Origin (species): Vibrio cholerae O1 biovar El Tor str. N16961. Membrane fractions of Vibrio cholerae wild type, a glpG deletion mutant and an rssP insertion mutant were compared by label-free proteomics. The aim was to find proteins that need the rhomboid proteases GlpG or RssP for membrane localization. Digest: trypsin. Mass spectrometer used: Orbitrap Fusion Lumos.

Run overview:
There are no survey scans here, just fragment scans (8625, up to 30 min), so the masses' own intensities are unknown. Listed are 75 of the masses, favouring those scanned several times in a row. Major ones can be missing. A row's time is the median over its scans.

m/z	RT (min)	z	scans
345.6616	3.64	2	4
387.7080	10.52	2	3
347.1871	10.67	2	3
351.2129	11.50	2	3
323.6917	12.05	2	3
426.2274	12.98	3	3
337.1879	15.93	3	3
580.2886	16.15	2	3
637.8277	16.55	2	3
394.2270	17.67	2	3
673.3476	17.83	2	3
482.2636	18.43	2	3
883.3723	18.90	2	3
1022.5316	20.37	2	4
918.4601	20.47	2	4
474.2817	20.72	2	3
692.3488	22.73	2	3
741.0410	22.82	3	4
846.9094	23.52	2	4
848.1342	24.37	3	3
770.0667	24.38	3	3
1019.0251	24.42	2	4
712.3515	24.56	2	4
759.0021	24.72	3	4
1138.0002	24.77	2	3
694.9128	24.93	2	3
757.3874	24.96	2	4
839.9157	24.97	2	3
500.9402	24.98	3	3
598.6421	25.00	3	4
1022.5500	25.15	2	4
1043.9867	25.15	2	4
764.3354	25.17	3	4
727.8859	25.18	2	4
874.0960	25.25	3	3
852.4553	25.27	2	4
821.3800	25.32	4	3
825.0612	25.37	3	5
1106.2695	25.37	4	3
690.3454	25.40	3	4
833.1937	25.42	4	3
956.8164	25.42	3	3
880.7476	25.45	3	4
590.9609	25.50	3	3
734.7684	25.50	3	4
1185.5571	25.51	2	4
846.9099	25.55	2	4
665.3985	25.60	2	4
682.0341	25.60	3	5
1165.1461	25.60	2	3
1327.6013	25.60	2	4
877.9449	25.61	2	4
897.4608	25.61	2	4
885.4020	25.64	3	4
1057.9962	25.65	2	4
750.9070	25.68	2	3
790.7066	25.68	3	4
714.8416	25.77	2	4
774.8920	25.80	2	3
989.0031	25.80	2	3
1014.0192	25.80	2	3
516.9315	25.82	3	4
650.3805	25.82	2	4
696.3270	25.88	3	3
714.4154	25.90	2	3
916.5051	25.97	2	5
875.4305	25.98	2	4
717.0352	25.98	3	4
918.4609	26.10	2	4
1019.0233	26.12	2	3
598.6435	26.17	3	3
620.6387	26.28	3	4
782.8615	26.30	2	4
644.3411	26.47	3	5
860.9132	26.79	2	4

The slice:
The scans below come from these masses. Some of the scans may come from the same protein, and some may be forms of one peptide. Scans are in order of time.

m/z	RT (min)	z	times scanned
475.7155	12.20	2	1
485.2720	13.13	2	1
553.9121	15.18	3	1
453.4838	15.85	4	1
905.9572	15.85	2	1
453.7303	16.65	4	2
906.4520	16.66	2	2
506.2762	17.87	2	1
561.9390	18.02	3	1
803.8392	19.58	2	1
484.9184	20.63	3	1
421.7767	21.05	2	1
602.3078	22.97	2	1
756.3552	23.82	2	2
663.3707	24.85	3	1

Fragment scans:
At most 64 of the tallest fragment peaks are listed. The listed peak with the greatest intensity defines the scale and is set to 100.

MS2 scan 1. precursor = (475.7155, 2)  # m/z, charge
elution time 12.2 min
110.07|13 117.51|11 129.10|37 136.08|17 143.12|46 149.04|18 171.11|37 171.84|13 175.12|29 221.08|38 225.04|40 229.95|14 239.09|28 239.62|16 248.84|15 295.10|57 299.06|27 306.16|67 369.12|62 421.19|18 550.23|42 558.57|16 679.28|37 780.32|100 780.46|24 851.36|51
Assignment: VATEEDMR, probability 99%
From: CheC-like protein domain-containing protein (VC_1083, Q9KT22)
Identified fragments: 175.12 -> y1; 306.16 -> y2; 421.19 -> y3; 550.23 -> y4; 679.28 -> y5; 780.32 -> y6; 851.36 -> y7; 171.11 -> b2; 143.12 -> a2

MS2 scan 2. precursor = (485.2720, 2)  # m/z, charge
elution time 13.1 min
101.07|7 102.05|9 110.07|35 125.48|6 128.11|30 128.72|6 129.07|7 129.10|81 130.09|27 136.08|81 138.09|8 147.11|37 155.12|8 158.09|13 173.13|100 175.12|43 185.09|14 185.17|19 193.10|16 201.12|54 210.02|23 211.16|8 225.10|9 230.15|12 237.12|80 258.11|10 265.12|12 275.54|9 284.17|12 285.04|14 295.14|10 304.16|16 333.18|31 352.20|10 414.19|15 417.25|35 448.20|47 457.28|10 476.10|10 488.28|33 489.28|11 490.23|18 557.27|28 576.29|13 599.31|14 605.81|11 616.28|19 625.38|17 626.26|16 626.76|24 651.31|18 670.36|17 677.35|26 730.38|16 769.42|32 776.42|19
Assignment: SIVLSADHK, probability 99%
From: CheC-like protein domain-containing protein (VC_1083, Q9KT22)
Identified fragments: 147.11 -> y1; 284.17 -> y2; 557.27 -> y5; 670.36 -> y6; 769.42 -> y7; 201.12 -> b2; 129.10 -> y1-H2O; 130.09 -> y1-NH3; 173.13 -> a2; 110.07 -> immonium H

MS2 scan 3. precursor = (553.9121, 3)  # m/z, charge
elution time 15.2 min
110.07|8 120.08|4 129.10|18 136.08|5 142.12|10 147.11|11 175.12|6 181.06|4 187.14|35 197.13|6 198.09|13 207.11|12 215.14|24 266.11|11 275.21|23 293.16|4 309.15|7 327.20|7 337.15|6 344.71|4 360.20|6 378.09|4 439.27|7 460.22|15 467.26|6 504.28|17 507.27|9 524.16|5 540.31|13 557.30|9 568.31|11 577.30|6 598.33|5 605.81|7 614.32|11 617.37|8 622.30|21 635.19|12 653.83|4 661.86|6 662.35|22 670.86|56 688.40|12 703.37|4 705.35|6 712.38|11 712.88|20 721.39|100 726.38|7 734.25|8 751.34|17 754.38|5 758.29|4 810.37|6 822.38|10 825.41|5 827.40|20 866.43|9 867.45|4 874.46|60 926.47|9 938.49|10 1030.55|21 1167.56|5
Assignment: C(cam)GC(cam)EQVVNDLNHSK, probability 90%
From: CheC-like protein domain-containing protein (VC_1083, Q9KT22)
Identified fragments: 147.11 -> y1; 598.33 -> y5; 827.40 -> y7; 926.47 -> y8; 577.30 -> y10++; 378.09 -> b3; 635.19 -> b5; 734.25 -> b6; 129.10 -> y1-H2O; 810.37 -> y7-NH3; 110.07 -> immonium H
Probably mixed in: EGPAEDFANR/2 at m/z 553.25, with 175.12 -> y1; 360.20 -> y3; 507.27 -> y4; 622.30 -> y5; 751.34 -> y6; 822.38 -> y7

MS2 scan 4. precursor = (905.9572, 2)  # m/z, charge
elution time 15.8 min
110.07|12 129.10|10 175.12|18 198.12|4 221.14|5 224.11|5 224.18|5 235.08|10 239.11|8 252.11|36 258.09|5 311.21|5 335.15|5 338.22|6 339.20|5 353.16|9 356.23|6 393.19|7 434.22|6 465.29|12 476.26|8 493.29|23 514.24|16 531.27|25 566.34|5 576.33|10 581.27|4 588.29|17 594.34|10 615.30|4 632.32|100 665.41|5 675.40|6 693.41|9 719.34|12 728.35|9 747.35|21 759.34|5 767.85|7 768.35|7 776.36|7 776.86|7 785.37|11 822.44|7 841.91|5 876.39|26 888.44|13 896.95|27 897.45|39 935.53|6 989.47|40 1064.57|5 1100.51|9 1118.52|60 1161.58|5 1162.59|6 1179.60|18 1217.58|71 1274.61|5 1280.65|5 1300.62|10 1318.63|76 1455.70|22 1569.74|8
Assignment: KINHTVELEDTPC(cam)VR, probability 99%
From: Large ribosomal subunit protein uL30 (rpmD, Q9KP02)
Identified fragments: 175.12 -> y1; 434.22 -> y3; 531.27 -> y4; 632.32 -> y5; 747.35 -> y6; 876.39 -> y7; 989.47 -> y8; 1118.52 -> y9; 1217.58 -> y10; 1318.63 -> y11; 1455.70 -> y12; 728.35 -> y12++; 1569.74 -> y13; 785.37 -> y13++; 841.91 -> y14++; 356.23 -> b3; 493.29 -> b4; 594.34 -> b5; 693.41 -> b6; 822.44 -> b7; 935.53 -> b8; 1064.57 -> b9; 1179.60 -> b10; 1280.65 -> b11; 514.24 -> y4-NH3; 615.30 -> y5-NH3; 1100.51 -> y9-H2O; 1300.62 -> y11-H2O; 719.34 -> y12-H2O++; 776.36 -> y13-H2O++; 776.86 -> y13-NH3++; 224.18 -> b2-H2O; 338.22 -> b3-H2O; 339.20 -> b3-NH3; 476.26 -> b4-NH3; 576.33 -> b5-H2O; 675.40 -> b6-H2O; 1161.58 -> b10-H2O; 465.29 -> a4; 566.34 -> a5; 665.41 -> a6; 896.95 -> p-H2O++; 897.45 -> p-NH3++; 224.11 -> internal NH-CO; 239.11 -> internal HT; 252.11 -> internal NH; 258.09 -> internal PC(cam); 335.15 -> internal NHT-H2O; 353.16 -> internal NHT; 110.07 -> immonium H; 1162.59 -> b10-H2O 13C

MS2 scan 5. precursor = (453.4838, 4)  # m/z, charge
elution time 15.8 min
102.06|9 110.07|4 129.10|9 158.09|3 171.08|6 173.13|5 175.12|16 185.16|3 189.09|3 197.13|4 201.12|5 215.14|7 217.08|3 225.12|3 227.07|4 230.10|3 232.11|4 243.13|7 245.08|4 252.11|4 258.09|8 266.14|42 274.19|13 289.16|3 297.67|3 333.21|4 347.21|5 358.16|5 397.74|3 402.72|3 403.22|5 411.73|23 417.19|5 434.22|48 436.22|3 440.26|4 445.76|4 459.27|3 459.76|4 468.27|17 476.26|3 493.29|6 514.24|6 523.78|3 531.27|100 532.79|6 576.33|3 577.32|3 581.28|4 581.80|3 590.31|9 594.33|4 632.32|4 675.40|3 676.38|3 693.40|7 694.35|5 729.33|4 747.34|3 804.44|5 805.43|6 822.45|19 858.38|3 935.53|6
Same neutral mass as scan 4, in a different charge state and at about the same time. Recurring here: that scan's b6, b7, b8, y1, y3, y4, y5 and y6.
Assignment: KINHTVELEDTPC(cam)VR, probability 99%
From: Large ribosomal subunit protein uL30 (rpmD, Q9KP02)
Identified fragments: 175.12 -> y1; 274.19 -> y2; 434.22 -> y3; 531.27 -> y4; 266.14 -> y4++; 632.32 -> y5; 747.34 -> y6; 493.29 -> b4; 594.33 -> b5; 297.67 -> b5++; 693.40 -> b6; 347.21 -> b6++; 822.45 -> b7; 411.73 -> b7++; 935.53 -> b8; 468.27 -> b8++; 532.79 -> b9++; 590.31 -> b10++; 158.09 -> y1-NH3; 417.19 -> y3-NH3; 514.24 -> y4-NH3; 729.33 -> y6-H2O; 858.38 -> y7-H2O; 476.26 -> b4-NH3; 576.33 -> b5-H2O; 289.16 -> b5-NH3++; 675.40 -> b6-H2O; 676.38 -> b6-NH3; 804.44 -> b7-H2O; 805.43 -> b7-NH3; 402.72 -> b7-H2O++; 403.22 -> b7-NH3++; 459.27 -> b8-H2O++; 523.78 -> b9-H2O++; 173.13 -> internal TV-CO; 189.09 -> internal DT-CO; 201.12 -> internal TV; 215.14 -> internal EL-CO; 217.08 -> internal DT; 225.12 -> internal EL-H2O; 227.07 -> internal ED-H2O; 230.10 -> internal PC(cam)-CO; 243.13 -> internal EL; 245.08 -> internal ED; 252.11 -> internal NH; 258.09 -> internal PC(cam); 358.16 -> internal LED; 102.06 -> immonium E; 110.07 -> immonium H

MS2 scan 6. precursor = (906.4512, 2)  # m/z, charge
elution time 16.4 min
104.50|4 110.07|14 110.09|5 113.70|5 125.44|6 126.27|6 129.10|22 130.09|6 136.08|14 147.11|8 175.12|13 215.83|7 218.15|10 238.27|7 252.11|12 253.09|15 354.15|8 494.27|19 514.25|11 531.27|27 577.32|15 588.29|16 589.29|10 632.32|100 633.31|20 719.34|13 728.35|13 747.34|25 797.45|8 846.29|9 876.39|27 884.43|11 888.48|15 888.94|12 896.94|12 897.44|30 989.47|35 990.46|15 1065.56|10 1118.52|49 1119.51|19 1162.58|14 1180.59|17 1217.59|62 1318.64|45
Against scan 5, the neutral mass is about 0.98 Da heavier. Recurring here: that scan's y1, y4, y5 and y6. Shifted by that mass: scan 5's b4 to 494.27.
Assignment: KIN(deam)HTVELEDTPC(cam)VR, probability 95%
From: Large ribosomal subunit protein uL30 (rpmD, Q9KP02)
Identified fragments: 175.12 -> y1; 531.27 -> y4; 632.32 -> y5; 747.34 -> y6; 876.39 -> y7; 989.47 -> y8; 1118.52 -> y9; 1217.59 -> y10; 1318.64 -> y11; 728.35 -> y12++; 494.27 -> b4; 1065.56 -> b9; 1180.59 -> b10; 514.25 -> y4-NH3; 719.34 -> y12-H2O++; 577.32 -> b5-H2O; 1162.58 -> b10-H2O; 897.44 -> p-H2O++; 253.09 -> internal N(deam)H; 110.07 -> immonium H

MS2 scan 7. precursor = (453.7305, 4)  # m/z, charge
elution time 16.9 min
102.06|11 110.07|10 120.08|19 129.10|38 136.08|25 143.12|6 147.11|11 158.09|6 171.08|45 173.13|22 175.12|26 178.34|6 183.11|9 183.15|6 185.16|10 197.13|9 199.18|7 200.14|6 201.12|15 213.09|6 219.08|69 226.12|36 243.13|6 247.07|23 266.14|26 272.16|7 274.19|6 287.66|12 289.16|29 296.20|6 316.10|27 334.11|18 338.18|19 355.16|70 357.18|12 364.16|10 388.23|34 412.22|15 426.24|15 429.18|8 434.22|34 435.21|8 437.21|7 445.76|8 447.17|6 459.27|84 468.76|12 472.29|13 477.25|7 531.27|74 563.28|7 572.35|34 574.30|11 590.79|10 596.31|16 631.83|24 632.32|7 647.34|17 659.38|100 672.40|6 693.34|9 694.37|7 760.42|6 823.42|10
The same neutral mass as scan 6, in a different charge state. The peaks in common include scan 6's y1, y4 and y5.
Assignment: KIN(deam)HTVELEDTPC(cam)VR, probability 90%
From: Large ribosomal subunit protein uL30 (rpmD, Q9KP02)
Identified fragments: 175.12 -> y1; 274.19 -> y2; 434.22 -> y3; 531.27 -> y4; 266.14 -> y4++; 632.32 -> y5; 823.42 -> b7; 412.22 -> b7++; 468.76 -> b8++; 590.79 -> b10++; 158.09 -> y1-NH3; 477.25 -> b4-NH3; 289.16 -> b5-H2O++; 338.18 -> internal HTV; 102.06 -> immonium E; 110.07 -> immonium H

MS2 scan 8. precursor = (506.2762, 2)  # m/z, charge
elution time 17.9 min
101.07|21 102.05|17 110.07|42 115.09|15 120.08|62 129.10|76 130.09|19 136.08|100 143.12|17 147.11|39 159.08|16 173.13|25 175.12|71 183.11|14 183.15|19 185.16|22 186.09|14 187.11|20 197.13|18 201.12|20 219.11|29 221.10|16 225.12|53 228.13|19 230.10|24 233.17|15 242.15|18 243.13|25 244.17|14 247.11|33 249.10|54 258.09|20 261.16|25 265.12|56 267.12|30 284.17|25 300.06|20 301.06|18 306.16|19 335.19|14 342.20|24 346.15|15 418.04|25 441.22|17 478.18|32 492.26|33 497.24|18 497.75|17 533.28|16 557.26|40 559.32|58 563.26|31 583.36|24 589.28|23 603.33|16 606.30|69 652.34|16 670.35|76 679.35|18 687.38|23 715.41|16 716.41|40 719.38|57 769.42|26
Against scan 2, this peptide measures about 42.01 Da heavier. Shared peaks include scan 2's y1, y2, y5, y6 and y7. Moved by the same mass: that scan's b2 to 243.13.
Assignment: (ac)-SIVLSADHK, probability 99%
From: CheC-like protein domain-containing protein (VC_1083, Q9KT22)
Identified fragments: 147.11 -> y1; 284.17 -> y2; 557.26 -> y5; 670.35 -> y6; 769.42 -> y7; 243.13 -> b2; 342.20 -> b3; 129.10 -> y1-H2O; 130.09 -> y1-NH3; 652.34 -> y6-H2O; 225.12 -> b2-H2O; 102.05 -> a1; 110.07 -> immonium H

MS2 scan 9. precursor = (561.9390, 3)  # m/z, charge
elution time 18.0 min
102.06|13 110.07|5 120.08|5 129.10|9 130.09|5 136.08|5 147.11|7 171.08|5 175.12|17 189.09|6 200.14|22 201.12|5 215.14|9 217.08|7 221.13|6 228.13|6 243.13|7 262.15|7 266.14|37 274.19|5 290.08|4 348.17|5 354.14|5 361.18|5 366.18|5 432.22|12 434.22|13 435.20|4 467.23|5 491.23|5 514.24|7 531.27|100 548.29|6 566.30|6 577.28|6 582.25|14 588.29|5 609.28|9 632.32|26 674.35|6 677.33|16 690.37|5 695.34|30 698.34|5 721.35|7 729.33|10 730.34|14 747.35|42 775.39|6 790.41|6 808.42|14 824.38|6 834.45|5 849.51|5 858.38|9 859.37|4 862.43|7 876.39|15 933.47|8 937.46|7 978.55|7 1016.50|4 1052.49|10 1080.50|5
Against scan 6, the neutral mass is about 128.09 Da lighter. Shared peaks include scan 6's y1, y4, y5, y6 and y7. Moved by the same mass: scan 6's b4 to 366.18 (b3 here), b9 to 937.46 (b8 here), b10 to 1052.49 (b9 here).
Assignment: IN(deam)HTVELEDTPC(cam)VR, probability 90%
From: Large ribosomal subunit protein uL30 (rpmD, Q9KP02)
Identified fragments: 175.12 -> y1; 274.19 -> y2; 434.22 -> y3; 531.27 -> y4; 266.14 -> y4++; 632.32 -> y5; 747.35 -> y6; 876.39 -> y7; 366.18 -> b3; 566.30 -> b5; 695.34 -> b6; 348.17 -> b6++; 808.42 -> b7; 937.46 -> b8; 1052.49 -> b9; 514.24 -> y4-NH3; 729.33 -> y6-H2O; 858.38 -> y7-H2O; 859.37 -> y7-NH3; 548.29 -> b5-H2O; 677.33 -> b6-H2O; 790.41 -> b7-H2O; 201.12 -> a2; 189.09 -> internal DT-CO; 215.14 -> internal EL-CO; 217.08 -> internal DT; 243.13 -> internal EL; 102.06 -> immonium E; 110.07 -> immonium H

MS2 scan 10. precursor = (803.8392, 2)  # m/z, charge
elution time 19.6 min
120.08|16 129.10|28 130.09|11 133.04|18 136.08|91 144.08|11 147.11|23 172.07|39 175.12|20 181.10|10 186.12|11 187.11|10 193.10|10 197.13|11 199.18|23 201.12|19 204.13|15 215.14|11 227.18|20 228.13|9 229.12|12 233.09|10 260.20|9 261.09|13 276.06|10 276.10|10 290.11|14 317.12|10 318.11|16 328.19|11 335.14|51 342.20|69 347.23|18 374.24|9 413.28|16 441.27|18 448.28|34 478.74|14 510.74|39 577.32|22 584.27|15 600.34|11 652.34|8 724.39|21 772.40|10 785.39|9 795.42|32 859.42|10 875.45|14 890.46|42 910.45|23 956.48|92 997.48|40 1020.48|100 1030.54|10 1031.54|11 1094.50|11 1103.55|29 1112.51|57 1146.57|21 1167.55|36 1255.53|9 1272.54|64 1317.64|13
Assignment: NGYC(cam)DSDAFETSLK, probability 99%
From: High frequency lysogenization protein HflD homolog (hflD, Q9KSX9)
Identified fragments: 147.11 -> y1; 260.20 -> y2; 347.23 -> y3; 448.28 -> y4; 577.32 -> y5; 724.39 -> y6; 795.42 -> y7; 910.45 -> y8; 997.48 -> y9; 1112.51 -> y10; 1272.54 -> y11; 172.07 -> b2; 335.14 -> b3; 129.10 -> y1-H2O; 130.09 -> y1-NH3; 1094.50 -> y10-H2O; 1255.53 -> y11-NH3; 317.12 -> b3-H2O; 318.11 -> b3-NH3; 144.08 -> a2; 201.12 -> internal SL; 276.06 -> internal C(cam)D; 120.08 -> immonium F; 133.04 -> immonium C(cam); 136.08 -> immonium Y
Probably mixed in: IIDVFPGSDKDM(ox)VR/2 at m/z 804.41, with 175.12 -> y1; 227.18 -> b2; 342.20 -> b3; 441.27 -> b4; 1020.48 -> y9; 1167.55 -> y10

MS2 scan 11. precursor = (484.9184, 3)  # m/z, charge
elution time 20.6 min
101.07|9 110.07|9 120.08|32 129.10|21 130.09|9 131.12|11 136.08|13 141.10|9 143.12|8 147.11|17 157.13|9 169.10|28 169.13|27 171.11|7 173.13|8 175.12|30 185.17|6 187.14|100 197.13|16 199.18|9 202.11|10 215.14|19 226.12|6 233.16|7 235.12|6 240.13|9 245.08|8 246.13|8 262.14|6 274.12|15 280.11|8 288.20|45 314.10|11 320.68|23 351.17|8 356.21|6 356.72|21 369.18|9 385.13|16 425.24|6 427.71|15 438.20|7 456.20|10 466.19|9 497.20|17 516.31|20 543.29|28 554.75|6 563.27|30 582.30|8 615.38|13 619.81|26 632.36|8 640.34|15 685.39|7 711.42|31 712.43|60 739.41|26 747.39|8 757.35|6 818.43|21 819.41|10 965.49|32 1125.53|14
Assignment: TIIC(cam)FADKELDK, probability 99%
From: CheC-like protein domain-containing protein (VC_1083, Q9KT22)
Identified fragments: 147.11 -> y1; 262.14 -> y2; 632.36 -> y5; 747.39 -> y6; 818.43 -> y7; 965.49 -> y8; 1125.53 -> y9; 563.27 -> y9++; 619.81 -> y10++; 215.14 -> b2; 129.10 -> y1-H2O; 130.09 -> y1-NH3; 554.75 -> y9-NH3++; 197.13 -> b2-H2O; 187.14 -> a2; 120.08 -> immonium F

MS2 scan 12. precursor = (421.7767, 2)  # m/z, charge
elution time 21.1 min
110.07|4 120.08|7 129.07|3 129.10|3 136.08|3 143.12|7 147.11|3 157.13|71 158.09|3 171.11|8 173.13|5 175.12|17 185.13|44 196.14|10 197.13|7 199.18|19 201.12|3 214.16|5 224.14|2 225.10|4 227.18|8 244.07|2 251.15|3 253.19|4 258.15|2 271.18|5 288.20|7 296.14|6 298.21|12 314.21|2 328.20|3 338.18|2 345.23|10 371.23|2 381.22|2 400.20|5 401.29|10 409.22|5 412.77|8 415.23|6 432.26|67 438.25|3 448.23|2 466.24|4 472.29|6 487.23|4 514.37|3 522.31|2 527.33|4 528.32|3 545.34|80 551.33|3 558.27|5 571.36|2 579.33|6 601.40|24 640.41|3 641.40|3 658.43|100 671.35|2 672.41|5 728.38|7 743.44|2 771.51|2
Assignment: ALLLSGIR, probability 99%
From: High frequency lysogenization protein HflD homolog (hflD, Q9KSX9)
Identified fragments: 175.12 -> y1; 288.20 -> y2; 345.23 -> y3; 432.26 -> y4; 545.34 -> y5; 658.43 -> y6; 771.51 -> y7; 185.13 -> b2; 298.21 -> b3; 158.09 -> y1-NH3; 271.18 -> y2-NH3; 328.20 -> y3-NH3; 415.23 -> y4-NH3; 527.33 -> y5-H2O; 528.32 -> y5-NH3; 640.41 -> y6-H2O; 641.40 -> y6-NH3; 157.13 -> a2; 412.77 -> p-H2O++; 143.12 -> internal GI-CO; 171.11 -> internal GI; 173.13 -> internal LS-CO; 199.18 -> internal LL-CO; 201.12 -> internal LS; 227.18 -> internal LL; 258.15 -> internal LSG; 314.21 -> internal LLS; 371.23 -> internal LLSG

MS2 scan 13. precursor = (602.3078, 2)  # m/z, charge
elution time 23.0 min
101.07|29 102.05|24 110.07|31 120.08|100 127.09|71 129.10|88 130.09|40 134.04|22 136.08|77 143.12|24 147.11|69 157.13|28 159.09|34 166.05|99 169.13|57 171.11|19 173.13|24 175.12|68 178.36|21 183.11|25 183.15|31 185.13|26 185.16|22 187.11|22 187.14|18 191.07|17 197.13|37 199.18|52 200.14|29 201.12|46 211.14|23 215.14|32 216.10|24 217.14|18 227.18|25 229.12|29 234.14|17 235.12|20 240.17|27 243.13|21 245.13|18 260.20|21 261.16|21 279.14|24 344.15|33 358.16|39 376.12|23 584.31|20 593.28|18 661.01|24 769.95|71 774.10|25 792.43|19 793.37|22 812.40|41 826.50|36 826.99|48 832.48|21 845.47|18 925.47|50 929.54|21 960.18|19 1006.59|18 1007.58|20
Assignment: VFAHLDELLM(ox), probability 90%
From: CheC-like protein domain-containing protein (VC_1083, Q9KT22)
Identified fragments: 166.05 -> y1; 279.14 -> y2; 812.40 -> b7; 925.47 -> b8; 215.14 -> y2-CH4SO; 102.05 -> immonium E; 110.07 -> immonium H; 120.08 -> immonium F

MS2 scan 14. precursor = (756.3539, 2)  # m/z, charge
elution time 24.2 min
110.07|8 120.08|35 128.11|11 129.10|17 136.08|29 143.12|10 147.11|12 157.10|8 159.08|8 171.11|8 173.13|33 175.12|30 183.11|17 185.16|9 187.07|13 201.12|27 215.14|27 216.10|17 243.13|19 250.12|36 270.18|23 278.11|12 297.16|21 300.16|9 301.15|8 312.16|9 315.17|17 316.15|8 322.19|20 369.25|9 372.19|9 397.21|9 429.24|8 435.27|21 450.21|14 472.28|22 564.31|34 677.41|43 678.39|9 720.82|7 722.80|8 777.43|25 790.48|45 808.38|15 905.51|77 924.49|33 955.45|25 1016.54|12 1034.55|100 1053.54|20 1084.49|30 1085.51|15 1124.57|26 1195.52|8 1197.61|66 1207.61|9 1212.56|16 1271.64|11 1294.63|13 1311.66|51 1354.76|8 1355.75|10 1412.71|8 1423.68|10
Assignment: DALQEFMNISMGR, probability 99%
From: CheC-like protein domain-containing protein (VC_1083, Q9KT22)
Identified fragments: 175.12 -> y1; 450.21 -> y4; 808.38 -> y7; 955.45 -> y8; 1084.49 -> y9; 1212.56 -> y10; 187.07 -> b2; 300.16 -> b3; 1195.52 -> y10-NH3; 159.08 -> a2; 120.08 -> immonium F
Probably mixed in: VTNYEDLLEIFR/2 at m/z 756.39, with 201.12 -> b2; 315.17 -> b3; 322.19 -> y2; 435.27 -> y3; 564.31 -> y4; 790.48 -> y6; 905.51 -> y7; 1034.55 -> y8; 1197.61 -> y9; 1311.66 -> y10; 1412.71 -> y11

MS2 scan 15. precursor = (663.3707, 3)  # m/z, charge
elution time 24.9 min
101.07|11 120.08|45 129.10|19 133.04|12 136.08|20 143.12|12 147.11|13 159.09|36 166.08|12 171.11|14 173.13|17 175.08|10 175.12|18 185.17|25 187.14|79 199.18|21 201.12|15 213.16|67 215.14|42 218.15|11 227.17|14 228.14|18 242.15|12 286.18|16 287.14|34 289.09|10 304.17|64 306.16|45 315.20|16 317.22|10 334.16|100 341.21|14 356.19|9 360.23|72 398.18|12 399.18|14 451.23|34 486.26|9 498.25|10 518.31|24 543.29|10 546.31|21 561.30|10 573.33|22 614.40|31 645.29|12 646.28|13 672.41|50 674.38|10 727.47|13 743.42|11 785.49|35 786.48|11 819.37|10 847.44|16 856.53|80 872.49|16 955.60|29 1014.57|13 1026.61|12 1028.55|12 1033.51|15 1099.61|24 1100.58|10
Assignment: TIAFAGIC(cam)QAVALVQQVAK, probability 99%
From: High frequency lysogenization protein HflD homolog (hflD, Q9KSX9)
Identified fragments: 147.11 -> y1; 218.15 -> y2; 317.22 -> y3; 573.33 -> y5; 672.41 -> y6; 785.49 -> y7; 856.53 -> y8; 955.60 -> y9; 1026.61 -> y10; 215.14 -> b2; 286.18 -> b3; 561.30 -> b6; 674.38 -> b7; 1033.51 -> b10; 129.10 -> y1-H2O; 201.12 -> y2-NH3; 486.26 -> b5-H2O; 543.29 -> b6-H2O; 187.14 -> a2; 242.15 -> internal AGI; 341.21 -> internal LVQ; 356.19 -> internal VQQ; 101.07 -> immonium Q; 120.08 -> immonium F; 133.04 -> immonium C(cam)

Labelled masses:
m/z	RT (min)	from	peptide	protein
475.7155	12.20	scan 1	VATEEDMR	CheC-like protein domain-containing protein (Q9KT22)
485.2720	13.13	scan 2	SIVLSADHK	CheC-like protein domain-containing protein (Q9KT22)
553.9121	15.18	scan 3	C(cam)GC(cam)EQVVNDLNHSK	CheC-like protein domain-containing protein (Q9KT22)
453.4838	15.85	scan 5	KINHTVELEDTPC(cam)VR	rpmD
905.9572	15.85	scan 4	KINHTVELEDTPC(cam)VR	rpmD
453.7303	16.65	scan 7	KIN(deam)HTVELEDTPC(cam)VR	rpmD
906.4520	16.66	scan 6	KIN(deam)HTVELEDTPC(cam)VR	rpmD
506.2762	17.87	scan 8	(ac)-SIVLSADHK	CheC-like protein domain-containing protein (Q9KT22)
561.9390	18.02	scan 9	IN(deam)HTVELEDTPC(cam)VR	rpmD
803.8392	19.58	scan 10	NGYC(cam)DSDAFETSLK	hflD
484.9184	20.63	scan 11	TIIC(cam)FADKELDK	CheC-like protein domain-containing protein (Q9KT22)
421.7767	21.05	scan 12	ALLLSGIR	hflD
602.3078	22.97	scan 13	VFAHLDELLM(ox)	CheC-like protein domain-containing protein (Q9KT22)
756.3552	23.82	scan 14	DALQEFMNISMGR	CheC-like protein domain-containing protein (Q9KT22)
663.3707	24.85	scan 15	TIAFAGIC(cam)QAVALVQQVAK	hflD

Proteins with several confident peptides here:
- Scans 1, 2, 3, 8, 11, 13 and 14: 6 peptides of CheC-like protein domain-containing protein (VC_1083, Q9KT22). These scans cover residues 2-23, 45-52, 83-96 and 173-194 of its 194 residues.
- Scans 4, 5, 6, 7 and 9: 2 peptides of Large ribosomal subunit protein uL30 (rpmD, Q9KP02). These scans cover residues 30-44 of its 58 residues.
- Scans 10, 12 and 15: 3 peptides of High frequency lysogenization protein HflD homolog (hflD, Q9KSX9). These scans cover residues 9-41 and 165-172 of its 205 residues.